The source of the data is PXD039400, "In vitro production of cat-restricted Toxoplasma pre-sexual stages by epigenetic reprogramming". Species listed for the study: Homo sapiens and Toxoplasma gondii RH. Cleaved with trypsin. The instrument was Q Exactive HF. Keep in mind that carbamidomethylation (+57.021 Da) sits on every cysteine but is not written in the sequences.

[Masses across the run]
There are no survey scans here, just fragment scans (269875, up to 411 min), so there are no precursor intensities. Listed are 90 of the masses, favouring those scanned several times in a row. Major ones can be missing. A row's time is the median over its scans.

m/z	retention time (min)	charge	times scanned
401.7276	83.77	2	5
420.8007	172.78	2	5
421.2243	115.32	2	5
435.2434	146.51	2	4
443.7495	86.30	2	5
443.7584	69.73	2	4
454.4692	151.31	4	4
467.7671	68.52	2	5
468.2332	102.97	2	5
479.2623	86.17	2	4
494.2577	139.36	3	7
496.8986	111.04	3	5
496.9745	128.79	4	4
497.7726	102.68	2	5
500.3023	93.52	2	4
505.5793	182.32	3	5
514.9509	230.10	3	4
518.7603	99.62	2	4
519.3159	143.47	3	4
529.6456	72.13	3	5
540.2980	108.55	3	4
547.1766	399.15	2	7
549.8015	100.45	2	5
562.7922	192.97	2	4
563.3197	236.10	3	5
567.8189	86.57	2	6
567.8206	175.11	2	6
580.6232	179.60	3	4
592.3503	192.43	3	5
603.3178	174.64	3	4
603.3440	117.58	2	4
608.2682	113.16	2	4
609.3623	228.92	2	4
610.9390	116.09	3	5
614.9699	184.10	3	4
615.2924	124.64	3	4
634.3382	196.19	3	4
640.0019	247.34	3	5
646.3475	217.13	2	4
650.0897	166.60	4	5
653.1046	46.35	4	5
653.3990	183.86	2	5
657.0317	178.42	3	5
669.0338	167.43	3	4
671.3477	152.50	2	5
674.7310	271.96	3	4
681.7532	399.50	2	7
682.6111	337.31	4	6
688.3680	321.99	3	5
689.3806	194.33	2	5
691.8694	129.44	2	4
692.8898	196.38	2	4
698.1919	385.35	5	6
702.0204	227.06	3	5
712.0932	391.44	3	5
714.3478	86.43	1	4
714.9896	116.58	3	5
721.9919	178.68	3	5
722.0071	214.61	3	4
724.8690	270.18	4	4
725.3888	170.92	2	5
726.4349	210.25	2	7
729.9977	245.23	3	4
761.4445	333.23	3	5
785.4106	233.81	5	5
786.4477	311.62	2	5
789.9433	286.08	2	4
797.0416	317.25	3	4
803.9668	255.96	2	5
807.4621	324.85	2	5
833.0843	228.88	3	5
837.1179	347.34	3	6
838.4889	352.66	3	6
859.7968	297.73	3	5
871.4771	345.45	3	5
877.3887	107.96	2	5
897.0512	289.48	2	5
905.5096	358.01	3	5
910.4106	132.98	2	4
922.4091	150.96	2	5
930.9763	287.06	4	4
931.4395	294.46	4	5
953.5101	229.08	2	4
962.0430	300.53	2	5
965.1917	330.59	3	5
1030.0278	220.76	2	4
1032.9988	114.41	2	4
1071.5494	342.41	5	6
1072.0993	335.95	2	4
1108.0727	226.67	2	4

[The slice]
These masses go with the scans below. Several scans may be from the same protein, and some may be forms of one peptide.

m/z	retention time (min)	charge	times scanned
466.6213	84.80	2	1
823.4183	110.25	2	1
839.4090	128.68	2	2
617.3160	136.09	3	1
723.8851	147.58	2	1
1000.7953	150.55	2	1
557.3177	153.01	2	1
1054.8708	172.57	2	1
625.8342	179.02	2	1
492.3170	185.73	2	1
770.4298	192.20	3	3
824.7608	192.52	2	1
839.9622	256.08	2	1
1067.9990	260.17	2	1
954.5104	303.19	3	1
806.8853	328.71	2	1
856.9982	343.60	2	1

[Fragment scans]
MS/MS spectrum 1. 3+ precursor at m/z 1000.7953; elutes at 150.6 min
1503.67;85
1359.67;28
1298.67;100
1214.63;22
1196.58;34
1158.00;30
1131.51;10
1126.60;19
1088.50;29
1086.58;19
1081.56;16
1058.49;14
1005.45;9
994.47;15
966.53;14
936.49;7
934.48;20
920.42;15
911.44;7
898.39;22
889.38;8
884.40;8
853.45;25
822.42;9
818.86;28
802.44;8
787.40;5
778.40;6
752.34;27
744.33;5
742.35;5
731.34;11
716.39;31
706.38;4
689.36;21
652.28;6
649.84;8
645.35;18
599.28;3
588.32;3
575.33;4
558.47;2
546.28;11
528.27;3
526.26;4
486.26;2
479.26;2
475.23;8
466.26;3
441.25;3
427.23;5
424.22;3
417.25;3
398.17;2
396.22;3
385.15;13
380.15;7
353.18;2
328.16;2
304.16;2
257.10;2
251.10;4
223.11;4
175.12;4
Matched peaks:
| m/z | ion |
|---|---|
| 175.12 | y1+ |
| 304.16 | y2+ |
| 328.16 | b4+ |
| 417.25 | y3+ |
| 424.22 | b5-NH3+ |
| 427.23 | y7++ |
| 441.25 | b5+ |
| 546.28 | y4+ |
| 645.35 | y5+ |
| 716.39 | y6+ |
| 822.42 | b8+ |
| 853.45 | y7+ |
| 936.49 | b10+ |
| 966.53 | y8+ |
| 994.47 | precursor-H2O+++ |
| 1081.56 | y9+ |
| 1158.00 | y20++ |
| 1196.58 | y10+ |
| 1359.67 | y11+ |
What it could be:
#1 GAAQLLMHGGADETQCYDDLHAVELER with an M+1 precursor (very strong)

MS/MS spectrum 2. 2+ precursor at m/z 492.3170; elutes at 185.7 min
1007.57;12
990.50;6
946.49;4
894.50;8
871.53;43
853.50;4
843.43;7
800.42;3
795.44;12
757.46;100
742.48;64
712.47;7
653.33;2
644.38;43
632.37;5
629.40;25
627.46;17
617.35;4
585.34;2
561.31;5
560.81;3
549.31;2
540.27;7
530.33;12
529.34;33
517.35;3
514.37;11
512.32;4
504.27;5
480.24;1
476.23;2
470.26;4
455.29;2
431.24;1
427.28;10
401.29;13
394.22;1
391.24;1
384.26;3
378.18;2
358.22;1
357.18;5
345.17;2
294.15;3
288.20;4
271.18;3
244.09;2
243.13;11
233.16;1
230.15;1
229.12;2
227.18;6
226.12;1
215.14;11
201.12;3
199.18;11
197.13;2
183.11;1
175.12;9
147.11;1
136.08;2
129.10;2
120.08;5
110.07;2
Matched peaks: no ion series assigned
What it could be: unknown
Part of the spectrum fits: LELVELIR/2 at m/z 492.81, with y1+ 175.12, b2+ 243.13, y2+ 288.20, y3+ 401.29, b4+ 455.29, y4+ 530.33, y5+ 629.40, y6+ 742.48, y7+ 871.53

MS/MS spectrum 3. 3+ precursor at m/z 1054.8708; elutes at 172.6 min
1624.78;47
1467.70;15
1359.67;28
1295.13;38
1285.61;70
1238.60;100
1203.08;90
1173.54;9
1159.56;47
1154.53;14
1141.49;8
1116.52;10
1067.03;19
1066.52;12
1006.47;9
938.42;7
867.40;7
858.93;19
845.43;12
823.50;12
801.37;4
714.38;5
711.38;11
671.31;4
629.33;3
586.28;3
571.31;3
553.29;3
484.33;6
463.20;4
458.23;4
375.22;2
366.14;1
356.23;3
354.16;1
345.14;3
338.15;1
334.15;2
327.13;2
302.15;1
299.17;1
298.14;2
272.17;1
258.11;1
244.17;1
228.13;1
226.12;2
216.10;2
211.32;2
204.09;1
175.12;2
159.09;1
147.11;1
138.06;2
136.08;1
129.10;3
Matched peaks:
| m/z | ion |
|---|---|
| 216.10 | int. SQ |
| 226.12 | int. PQ |
| 258.11 | int. QE |
| 345.14 | int. SQE |
| 458.23 | int. LSQE |
| 553.29 | b5-H2O+ |
| 571.31 | b5+ |
| 711.38 | y7+ |
| 858.93 | y16++ |
| 1066.52 | y20++ |
| 1067.03 | y20++ 13C |
| 1116.52 | y11-NH3+ |
| 1159.56 | y22++ |
| 1203.08 | y23++ |
| 1238.60 | y24++ |
| 1295.13 | y25++ |
| 1359.67 | y26++ |
What it could be:
#1 LLSQELASSVNSVDMARPQTSSFPAPSRPS with an M+3 precursor (strong)

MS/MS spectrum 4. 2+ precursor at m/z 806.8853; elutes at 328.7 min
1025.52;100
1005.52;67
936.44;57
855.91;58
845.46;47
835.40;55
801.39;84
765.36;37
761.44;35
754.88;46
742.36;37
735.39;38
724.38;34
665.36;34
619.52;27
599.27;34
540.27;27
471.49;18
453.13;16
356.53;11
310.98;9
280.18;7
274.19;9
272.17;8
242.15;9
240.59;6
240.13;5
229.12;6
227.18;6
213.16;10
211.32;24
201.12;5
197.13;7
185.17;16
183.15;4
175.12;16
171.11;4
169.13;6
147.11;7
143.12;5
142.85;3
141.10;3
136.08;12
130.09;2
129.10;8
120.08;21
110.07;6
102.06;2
Matched peaks: no ion series assigned
What it could be: none found

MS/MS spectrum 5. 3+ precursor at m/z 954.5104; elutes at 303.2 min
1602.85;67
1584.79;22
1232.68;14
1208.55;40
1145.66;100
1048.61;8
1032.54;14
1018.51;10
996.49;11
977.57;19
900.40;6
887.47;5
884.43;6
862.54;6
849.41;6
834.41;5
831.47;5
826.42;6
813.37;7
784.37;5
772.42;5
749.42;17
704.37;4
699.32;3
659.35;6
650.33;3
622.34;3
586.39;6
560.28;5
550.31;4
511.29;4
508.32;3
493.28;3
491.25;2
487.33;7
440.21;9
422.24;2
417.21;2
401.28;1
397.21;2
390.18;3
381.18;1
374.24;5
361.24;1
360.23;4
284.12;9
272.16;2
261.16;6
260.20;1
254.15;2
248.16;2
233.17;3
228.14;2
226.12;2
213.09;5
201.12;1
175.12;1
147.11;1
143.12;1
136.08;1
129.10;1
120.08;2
Matched peaks:
| m/z | ion |
|---|---|
| 120.08 | immonium F |
| 129.10 | y1-H2O+ |
| 136.08 | immonium Y |
| 147.11 | y1+ |
| 213.09 | int. PD |
| 226.12 | int. QP |
| 228.14 | int. LN |
| 233.17 | a2+ |
| 254.15 | int. LTG-H2O |
| 260.20 | y2+ |
| 261.16 | b2+ |
| 272.16 | int. LTG |
| 284.12 | int. APD |
| 360.23 | b3+ |
| 374.24 | y3+ |
| 390.18 | int. FGGQ |
| 397.21 | int. PADL |
| 487.33 | y4+ |
| 491.25 | int. DLYV |
| 511.29 | int. PLTGAA |
| 586.39 | y5+ |
| 659.35 | int. PADLYV |
| 862.54 | y7+ |
| 977.57 | y8+ |
| 1048.61 | y9+ |
| 1145.66 | y10+ |
| 1232.68 | y11+ |
| 1602.85 | y15+ |
What it could be:
#1 LFVFGGQPLTGAAPDASSPADLYVLNLK (strong)

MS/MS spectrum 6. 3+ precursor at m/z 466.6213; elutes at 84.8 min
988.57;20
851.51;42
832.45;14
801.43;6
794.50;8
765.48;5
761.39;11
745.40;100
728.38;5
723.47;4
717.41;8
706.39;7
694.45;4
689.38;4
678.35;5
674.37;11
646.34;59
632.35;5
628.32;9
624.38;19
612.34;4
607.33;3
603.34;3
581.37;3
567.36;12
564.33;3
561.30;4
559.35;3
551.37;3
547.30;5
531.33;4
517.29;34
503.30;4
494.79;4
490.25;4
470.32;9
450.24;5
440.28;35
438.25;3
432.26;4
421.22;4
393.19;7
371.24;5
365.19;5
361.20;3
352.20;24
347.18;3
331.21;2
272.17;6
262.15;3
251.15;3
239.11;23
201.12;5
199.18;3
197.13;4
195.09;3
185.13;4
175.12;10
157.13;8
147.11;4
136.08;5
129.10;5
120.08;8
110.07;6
Matched peaks:
| m/z | ion |
|---|---|
| 110.07 | immonium H |
| 175.12 | y1+ |
| 272.17 | y2+ |
| 365.19 | int. HGGI |
| 371.24 | y3+ |
| 470.32 | y4+ |
| 494.79 | y10++ |
| 547.30 | int. PVVHGG |
| 567.36 | y5+ |
| 624.38 | y6+ |
| 794.50 | y8+ |
| 851.51 | y9+ |
| 988.57 | y10+ |
What it could be:
#1 IPVVHGGIGPVVPR with an M+1 precursor (very strong)

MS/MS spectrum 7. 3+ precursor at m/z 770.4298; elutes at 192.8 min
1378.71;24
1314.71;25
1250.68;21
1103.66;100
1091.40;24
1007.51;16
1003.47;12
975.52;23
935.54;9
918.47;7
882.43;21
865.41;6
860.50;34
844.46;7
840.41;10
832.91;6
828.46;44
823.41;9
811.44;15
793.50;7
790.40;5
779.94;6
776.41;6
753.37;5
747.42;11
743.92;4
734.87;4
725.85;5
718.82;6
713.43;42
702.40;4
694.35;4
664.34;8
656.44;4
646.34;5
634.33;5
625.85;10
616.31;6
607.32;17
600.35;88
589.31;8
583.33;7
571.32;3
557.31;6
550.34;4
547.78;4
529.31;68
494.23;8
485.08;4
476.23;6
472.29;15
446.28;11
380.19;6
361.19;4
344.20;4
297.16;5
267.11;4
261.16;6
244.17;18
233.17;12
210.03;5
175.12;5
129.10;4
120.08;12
Matched peaks:
| m/z | ion |
|---|---|
| 120.08 | immonium F |
| 129.10 | y1-H2O+ |
| 233.17 | a2+ |
| 244.17 | y2+ |
| 261.16 | b2+ |
| 557.31 | b6-H2O+ |
| 625.85 | y11++ |
| 634.33 | int. PNVHSV |
| 656.44 | y6+ |
| 793.50 | y7+ |
| 811.44 | y16++ |
| 828.46 | b9-H2O+ |
| 1103.66 | y10+ |
What it could be:
#1 FLGGVTIASGGVM[+15.9949]PNVHSVLLPK (strong)

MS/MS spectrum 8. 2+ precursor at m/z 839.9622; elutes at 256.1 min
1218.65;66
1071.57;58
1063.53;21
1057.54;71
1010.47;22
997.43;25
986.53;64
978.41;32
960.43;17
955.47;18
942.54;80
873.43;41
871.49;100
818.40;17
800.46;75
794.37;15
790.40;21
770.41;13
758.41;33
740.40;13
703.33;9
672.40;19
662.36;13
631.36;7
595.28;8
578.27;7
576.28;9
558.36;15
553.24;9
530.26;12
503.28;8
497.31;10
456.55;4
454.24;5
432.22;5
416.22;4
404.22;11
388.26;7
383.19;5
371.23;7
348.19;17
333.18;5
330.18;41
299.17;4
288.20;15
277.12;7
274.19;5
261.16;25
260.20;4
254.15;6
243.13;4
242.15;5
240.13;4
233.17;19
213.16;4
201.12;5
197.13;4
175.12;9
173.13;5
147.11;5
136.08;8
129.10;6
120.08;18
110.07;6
Matched peaks:
| m/z | ion |
|---|---|
| 120.08 | immonium F |
| 129.10 | y1-H2O+ |
| 147.11 | y1+ |
| 173.13 | int. SI-CO |
| 201.12 | int. SI |
| 233.17 | a2+ |
| 242.15 | int. LQ |
| 260.20 | y2+ |
| 261.16 | b2+ |
| 277.12 | int. FE |
| 299.17 | int. GLQ |
| 330.18 | b3-H2O+ |
| 348.19 | b3+ |
| 371.23 | y3-NH3+ |
| 388.26 | y3+ |
| 558.36 | y5+ |
| 672.40 | y6+ |
| 800.46 | y8+ |
| 871.49 | y9+ |
| 942.54 | y10+ |
| 1071.57 | y11+ |
| 1218.65 | y12+ |
What it could be:
#1 LFSIFEAAGANGLQLK (very strong)

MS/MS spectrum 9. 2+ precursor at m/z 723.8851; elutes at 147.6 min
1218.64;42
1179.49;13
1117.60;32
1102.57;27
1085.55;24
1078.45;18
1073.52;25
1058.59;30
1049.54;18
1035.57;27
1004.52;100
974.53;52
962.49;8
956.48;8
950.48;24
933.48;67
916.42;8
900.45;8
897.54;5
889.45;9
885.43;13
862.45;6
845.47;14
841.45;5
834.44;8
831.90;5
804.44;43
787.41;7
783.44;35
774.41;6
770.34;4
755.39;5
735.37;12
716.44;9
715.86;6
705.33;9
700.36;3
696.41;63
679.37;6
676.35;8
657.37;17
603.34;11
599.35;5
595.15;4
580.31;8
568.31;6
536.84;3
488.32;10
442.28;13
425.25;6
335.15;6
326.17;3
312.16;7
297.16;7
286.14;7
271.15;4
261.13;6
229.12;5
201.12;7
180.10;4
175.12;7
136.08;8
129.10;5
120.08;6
Matched peaks:
| m/z | ion |
|---|---|
| 120.08 | immonium F |
| 175.12 | y1+ |
| 201.12 | a2+ |
| 229.12 | b2+ |
| 312.16 | b3-H2O+ |
| 425.25 | b4-H2O+ |
| 442.28 | y4+ |
| 657.37 | y6+ |
| 787.41 | y7-NH3+ |
| 804.44 | y7+ |
| 933.48 | y8+ |
| 1004.52 | y9+ |
| 1117.60 | y10+ |
| 1218.64 | y11+ |
What it could be:
#1 EVTLAEFSQPLGR (very strong)

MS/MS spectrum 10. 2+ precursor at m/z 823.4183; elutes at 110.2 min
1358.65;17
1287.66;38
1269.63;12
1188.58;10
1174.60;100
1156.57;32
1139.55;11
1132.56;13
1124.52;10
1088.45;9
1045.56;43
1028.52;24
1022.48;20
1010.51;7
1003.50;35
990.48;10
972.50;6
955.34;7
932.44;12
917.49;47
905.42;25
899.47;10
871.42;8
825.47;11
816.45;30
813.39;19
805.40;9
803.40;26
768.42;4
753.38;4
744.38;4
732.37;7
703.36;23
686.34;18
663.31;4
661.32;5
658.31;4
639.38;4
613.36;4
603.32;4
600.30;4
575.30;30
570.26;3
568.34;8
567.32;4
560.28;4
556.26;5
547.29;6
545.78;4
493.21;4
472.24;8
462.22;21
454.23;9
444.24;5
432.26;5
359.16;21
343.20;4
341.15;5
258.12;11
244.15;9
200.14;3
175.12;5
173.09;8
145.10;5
Matched peaks:
| m/z | ion |
|---|---|
| 145.10 | a2+ |
| 173.09 | b2+ |
| 341.15 | b4-H2O+ |
| 343.20 | int. QTL |
| 359.16 | b4+ |
| 444.24 | a5+ |
| 454.23 | b5-H2O+ |
| 462.22 | y4+ |
| 472.24 | b5+ |
| 575.30 | y5+ |
| 686.34 | y6-NH3+ |
| 703.36 | y6+ |
| 816.45 | y7+ |
| 917.49 | y8+ |
| 1028.52 | y9-NH3+ |
| 1045.56 | y9+ |
| 1156.57 | y10-H2O+ |
| 1174.60 | y10+ |
What it could be:
#1 TAADIEQTLQLGEEK (very strong)

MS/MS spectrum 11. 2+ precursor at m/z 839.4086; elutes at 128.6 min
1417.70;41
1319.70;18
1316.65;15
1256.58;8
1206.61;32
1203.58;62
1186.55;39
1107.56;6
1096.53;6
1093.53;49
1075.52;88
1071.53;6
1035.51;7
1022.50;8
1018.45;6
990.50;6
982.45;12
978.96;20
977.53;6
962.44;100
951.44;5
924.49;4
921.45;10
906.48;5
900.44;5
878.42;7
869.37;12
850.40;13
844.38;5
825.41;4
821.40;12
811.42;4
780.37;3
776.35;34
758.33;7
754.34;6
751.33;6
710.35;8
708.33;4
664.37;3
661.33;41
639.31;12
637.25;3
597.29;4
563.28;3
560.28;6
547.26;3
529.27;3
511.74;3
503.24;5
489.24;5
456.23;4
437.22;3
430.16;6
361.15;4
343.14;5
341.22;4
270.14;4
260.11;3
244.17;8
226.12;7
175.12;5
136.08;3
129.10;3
Matched peaks:
| m/z | ion |
|---|---|
| 175.12 | y1+ |
| 260.11 | b2+ |
| 343.14 | b3-H2O+ |
| 361.15 | b3+ |
| 456.23 | b4-H2O+ |
| 489.24 | y4+ |
| 560.28 | y5+ |
| 661.33 | y6+ |
| 758.33 | y7-H2O+ |
| 776.35 | y7+ |
| 780.37 | y13-H2O++ |
| 962.44 | y8+ |
| 1075.52 | y9+ |
| 1186.55 | y10-NH3+ |
| 1203.58 | y10+ |
| 1316.65 | y11+ |
| 1417.70 | y12+ |
What it could be:
#1 VCTLQLWDTAGQER with an M+1 precursor (very strong)

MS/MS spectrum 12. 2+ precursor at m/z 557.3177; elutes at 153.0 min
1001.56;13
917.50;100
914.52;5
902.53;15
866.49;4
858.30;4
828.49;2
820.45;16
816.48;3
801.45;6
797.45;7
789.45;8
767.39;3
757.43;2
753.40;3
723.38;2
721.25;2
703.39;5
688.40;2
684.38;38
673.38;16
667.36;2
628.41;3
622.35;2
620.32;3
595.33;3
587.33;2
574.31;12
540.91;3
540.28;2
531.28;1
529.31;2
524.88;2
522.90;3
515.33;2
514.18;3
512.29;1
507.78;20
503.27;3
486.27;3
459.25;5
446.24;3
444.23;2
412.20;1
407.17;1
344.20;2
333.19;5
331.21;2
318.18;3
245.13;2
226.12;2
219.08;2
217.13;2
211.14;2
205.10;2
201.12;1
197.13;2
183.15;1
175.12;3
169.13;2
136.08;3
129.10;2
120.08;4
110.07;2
Matched peaks:
| m/z | ion |
|---|---|
| 120.08 | immonium F |
| 169.13 | a2+ |
| 175.12 | y1+ |
| 197.13 | b2+ |
| 217.13 | int. PF-CO |
| 245.13 | int. PF |
| 318.18 | int. FVA |
| 344.20 | int. PFV |
| 459.25 | y8++ |
| 486.27 | int. PFVAA |
| 503.27 | y4+ |
| 507.78 | y9++ |
| 512.29 | int. PPFVA |
| 574.31 | y5+ |
| 673.38 | y6+ |
| 820.45 | y7+ |
| 917.50 | y8+ |
What it could be:
#1 VPPFVAAAWR (very strong)

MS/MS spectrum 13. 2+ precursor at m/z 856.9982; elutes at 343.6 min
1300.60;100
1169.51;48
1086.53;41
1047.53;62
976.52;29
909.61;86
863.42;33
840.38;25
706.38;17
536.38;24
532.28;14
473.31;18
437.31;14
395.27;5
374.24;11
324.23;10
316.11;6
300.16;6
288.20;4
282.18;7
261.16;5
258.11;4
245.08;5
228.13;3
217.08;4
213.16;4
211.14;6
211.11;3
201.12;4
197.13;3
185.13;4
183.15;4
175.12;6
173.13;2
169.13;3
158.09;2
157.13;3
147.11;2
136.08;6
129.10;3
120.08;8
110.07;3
Matched peaks:
| m/z | ion |
|---|---|
| 120.08 | immonium F |
| 129.10 | y1-H2O+ |
| 147.11 | y1+ |
| 157.13 | a2+ |
| 185.13 | b2+ |
| 261.16 | y2+ |
| 300.16 | b3+ |
| 316.11 | int. ADE |
| 324.23 | int. LPL |
| 374.24 | y3+ |
| 437.31 | int. LPLL |
| 473.31 | y4+ |
| 909.61 | y8+ |
What it could be:
#1 LADEFDLPLLIVINK (very strong)

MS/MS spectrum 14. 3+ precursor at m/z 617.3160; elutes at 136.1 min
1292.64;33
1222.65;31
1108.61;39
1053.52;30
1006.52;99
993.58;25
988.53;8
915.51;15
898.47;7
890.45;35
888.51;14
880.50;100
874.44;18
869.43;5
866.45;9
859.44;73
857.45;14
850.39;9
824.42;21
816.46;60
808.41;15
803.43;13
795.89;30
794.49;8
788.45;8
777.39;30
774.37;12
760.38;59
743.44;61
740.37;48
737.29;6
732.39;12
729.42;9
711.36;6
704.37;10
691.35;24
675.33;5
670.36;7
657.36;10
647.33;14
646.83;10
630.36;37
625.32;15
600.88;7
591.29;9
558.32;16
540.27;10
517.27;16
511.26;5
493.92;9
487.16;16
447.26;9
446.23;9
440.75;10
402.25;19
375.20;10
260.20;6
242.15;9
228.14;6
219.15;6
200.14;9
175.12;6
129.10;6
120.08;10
Matched peaks:
| m/z | ion |
|---|---|
| 175.12 | y1+ |
| 242.15 | b2+ |
| 402.25 | y3+ |
| 440.75 | y7++ |
| 487.16 | int. PCND |
| 493.92 | y12+++ |
| 517.27 | y4+ |
| 630.36 | y5+ |
| 740.37 | y12++ |
| 743.44 | y6+ |
| 795.89 | y13-H2O++ |
| 880.50 | y7+ |
| 993.58 | y8+ |
| 1108.61 | y9+ |
| 1222.65 | y10+ |
What it could be:
#1 LQEPCNDLHLLDLNR (weak)
#2 LQEPCNDIHLLDLNR (weak)
Leucine and isoleucine cannot be told apart here.
Probably mixed in: NLFVSDVFHR/2 at m/z 617.32, with b2+ 228.14, b3+ 375.20, y4+ 558.32, y6+ 760.38, y7+ 859.44, y8+ 1006.52

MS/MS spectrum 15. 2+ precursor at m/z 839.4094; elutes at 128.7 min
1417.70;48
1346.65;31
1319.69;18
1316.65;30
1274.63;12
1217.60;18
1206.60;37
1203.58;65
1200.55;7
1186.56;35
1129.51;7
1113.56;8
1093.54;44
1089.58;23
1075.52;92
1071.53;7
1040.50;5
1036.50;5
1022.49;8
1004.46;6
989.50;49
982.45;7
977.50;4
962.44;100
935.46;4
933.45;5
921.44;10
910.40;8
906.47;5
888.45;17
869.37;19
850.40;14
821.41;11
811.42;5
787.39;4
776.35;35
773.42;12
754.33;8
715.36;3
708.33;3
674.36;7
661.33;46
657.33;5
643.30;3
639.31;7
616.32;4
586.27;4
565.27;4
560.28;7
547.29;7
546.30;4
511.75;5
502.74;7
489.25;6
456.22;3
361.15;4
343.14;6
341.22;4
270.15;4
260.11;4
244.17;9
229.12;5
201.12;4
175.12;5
Matched peaks:
| m/z | ion |
|---|---|
| 175.12 | y1+ |
| 260.11 | b2+ |
| 343.14 | b3-H2O+ |
| 361.15 | b3+ |
| 456.22 | b4-H2O+ |
| 489.25 | y4+ |
| 560.28 | y5+ |
| 643.30 | y6-H2O+ |
| 661.33 | y6+ |
| 776.35 | y7+ |
| 962.44 | y8+ |
| 1075.52 | y9+ |
| 1186.56 | y10-NH3+ |
| 1203.58 | y10+ |
| 1316.65 | y11+ |
| 1417.70 | y12+ |
What it could be:
#1 VCTLQLWDTAGQER with an M+1 precursor (very strong)

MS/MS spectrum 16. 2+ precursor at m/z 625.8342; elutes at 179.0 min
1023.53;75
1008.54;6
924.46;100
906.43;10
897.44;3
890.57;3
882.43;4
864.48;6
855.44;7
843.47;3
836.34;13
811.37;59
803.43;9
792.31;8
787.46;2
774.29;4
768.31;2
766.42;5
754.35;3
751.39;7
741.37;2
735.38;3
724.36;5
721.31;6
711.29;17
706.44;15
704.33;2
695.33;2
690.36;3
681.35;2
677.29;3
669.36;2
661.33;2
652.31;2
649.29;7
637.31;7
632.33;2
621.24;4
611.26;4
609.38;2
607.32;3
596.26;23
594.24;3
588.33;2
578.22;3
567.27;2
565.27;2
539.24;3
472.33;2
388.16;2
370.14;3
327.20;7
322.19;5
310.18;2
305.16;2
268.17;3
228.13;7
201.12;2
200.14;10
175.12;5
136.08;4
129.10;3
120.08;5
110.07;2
Matched peaks:
| m/z | ion |
|---|---|
| 120.08 | immonium F |
| 175.12 | y1+ |
| 200.14 | a2+ |
| 201.12 | int. LS |
| 228.13 | b2+ |
| 305.16 | y2-NH3+ |
| 310.18 | b3-NH3+ |
| 322.19 | y2+ |
| 327.20 | b3+ |
| 594.24 | y4-NH3+ |
| 611.26 | y4+ |
| 724.36 | y5+ |
| 811.37 | y6+ |
| 924.46 | y7+ |
| 1023.53 | y8+ |
What it could be:
#1 NLVLSICEFR (very strong)

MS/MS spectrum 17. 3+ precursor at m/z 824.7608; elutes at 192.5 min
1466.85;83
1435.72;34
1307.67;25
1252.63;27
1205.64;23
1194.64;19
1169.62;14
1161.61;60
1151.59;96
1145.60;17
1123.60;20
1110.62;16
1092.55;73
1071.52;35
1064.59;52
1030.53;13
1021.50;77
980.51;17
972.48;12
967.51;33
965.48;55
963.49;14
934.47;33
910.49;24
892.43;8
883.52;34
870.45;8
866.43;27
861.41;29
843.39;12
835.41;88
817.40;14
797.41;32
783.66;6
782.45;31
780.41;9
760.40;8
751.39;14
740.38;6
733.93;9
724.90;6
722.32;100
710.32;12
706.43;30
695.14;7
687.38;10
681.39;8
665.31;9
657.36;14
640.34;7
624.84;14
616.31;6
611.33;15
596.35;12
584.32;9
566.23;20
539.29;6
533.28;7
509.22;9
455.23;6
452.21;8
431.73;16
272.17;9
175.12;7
Matched peaks:
| m/z | ion |
|---|---|
| 175.12 | y1+ |
| 509.22 | y4+ |
| 539.29 | b5+ |
| 566.23 | y5+ |
| 665.31 | y6+ |
| 722.32 | y7+ |
| 760.40 | b17-H2O++ |
| 817.40 | y8-H2O+ |
| 835.41 | y8+ |
| 866.43 | y19-NH3++ |
| 934.47 | y9+ |
| 963.49 | b10-NH3+ |
| 980.51 | b10+ |
| 1021.50 | y10+ |
| 1092.55 | y11+ |
| 1205.64 | y12+ |
What it could be:
#1 QAKPNALGEAGAGTLASVLGVGSSCR with an M+1 precursor (strong)

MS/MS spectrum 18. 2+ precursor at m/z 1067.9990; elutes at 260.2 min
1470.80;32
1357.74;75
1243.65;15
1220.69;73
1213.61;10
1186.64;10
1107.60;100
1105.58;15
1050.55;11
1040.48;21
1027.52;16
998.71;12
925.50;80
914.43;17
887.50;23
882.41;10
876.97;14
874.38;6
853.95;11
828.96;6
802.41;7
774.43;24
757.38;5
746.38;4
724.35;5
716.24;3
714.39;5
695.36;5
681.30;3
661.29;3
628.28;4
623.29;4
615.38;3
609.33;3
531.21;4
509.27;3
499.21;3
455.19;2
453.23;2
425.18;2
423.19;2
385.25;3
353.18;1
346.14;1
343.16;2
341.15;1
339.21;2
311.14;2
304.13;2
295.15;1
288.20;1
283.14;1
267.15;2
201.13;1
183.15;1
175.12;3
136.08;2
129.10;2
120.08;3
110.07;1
Matched peaks: no ion series assigned
What it could be: no peptide assigned

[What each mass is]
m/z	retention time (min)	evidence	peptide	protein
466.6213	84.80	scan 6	IPVVHGGIGPVVPR with an M+1 precursor	Elongation factor Tu GTP binding domain-containing protein (A0A7J6K1E8)
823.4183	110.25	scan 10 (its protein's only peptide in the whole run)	TAADIEQTLQLGEEK	Uncharacterized protein (B9PP23) (rests on one peptide)
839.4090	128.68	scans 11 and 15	VCTLQLWDTAGQER with an M+1 precursor	Ras family domain-containing protein (B6KHC8)
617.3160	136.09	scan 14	LQEPCNDLHLLDLNR (I or L uncertain)	Ras family domain-containing protein (B6KHC8)
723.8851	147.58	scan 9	EVTLAEFSQPLGR	Elongation factor Tu GTP binding domain-containing protein (A0A7J6K1E8)
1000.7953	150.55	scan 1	GAAQLLMHGGADETQCYDDLHAVELER with an M+1 precursor	Ras family domain-containing protein (B6KHC8)
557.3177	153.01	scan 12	VPPFVAAAWR	Membrane protein, putative (A0A125YPJ4)
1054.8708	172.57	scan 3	LLSQELASSVNSVDMARPQTSSFPAPSRPS with an M+3 precursor	Ras family domain-containing protein (B6KHC8)
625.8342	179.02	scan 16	NLVLSICEFR	Ras family domain-containing protein (B6KHC8)
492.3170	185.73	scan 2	unknown	-
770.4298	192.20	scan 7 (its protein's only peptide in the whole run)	FLGGVTIASGGVM[+15.9949]PNVHSVLLPK	Histone H2A (A0A125YX76) (rests on one peptide)
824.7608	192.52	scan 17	QAKPNALGEAGAGTLASVLGVGSSCR with an M+1 precursor	Ras family domain-containing protein (B6KHC8)
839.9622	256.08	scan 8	LFSIFEAAGANGLQLK	Membrane protein, putative (A0A125YPJ4)
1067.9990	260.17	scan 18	unknown	-
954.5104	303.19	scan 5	LFVFGGQPLTGAAPDASSPADLYVLNLK	Ras family domain-containing protein (B6KHC8)
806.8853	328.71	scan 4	unknown	-
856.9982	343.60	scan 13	LADEFDLPLLIVINK	Elongation factor Tu GTP binding domain-containing protein (A0A7J6K1E8)

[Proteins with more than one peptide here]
- Scans 1, 3, 5, 11, 14, 15, 16 and 17: 7 peptides of Ras family domain-containing protein (BN1205_002720, B6KHC8, Toxoplasma gondii). These scans cover residues 10-19, 56-82, 203-217, 364-391, 445-470, 541-554 and 742-771 of its 771 residues.
- Scans 6, 9 and 13: 3 peptides of Elongation factor Tu GTP binding domain-containing protein (TGRH88_047600, A0A7J6K1E8, Toxoplasma gondii). These scans cover residues 266-280, 668-680 and 979-992 of its 1072 residues.
- Scans 8 and 12: 2 peptides of Membrane protein, putative (BN1205_088710, A0A125YPJ4, Toxoplasma gondii). These scans cover residues 70-79 and 281-296 of its 355 residues.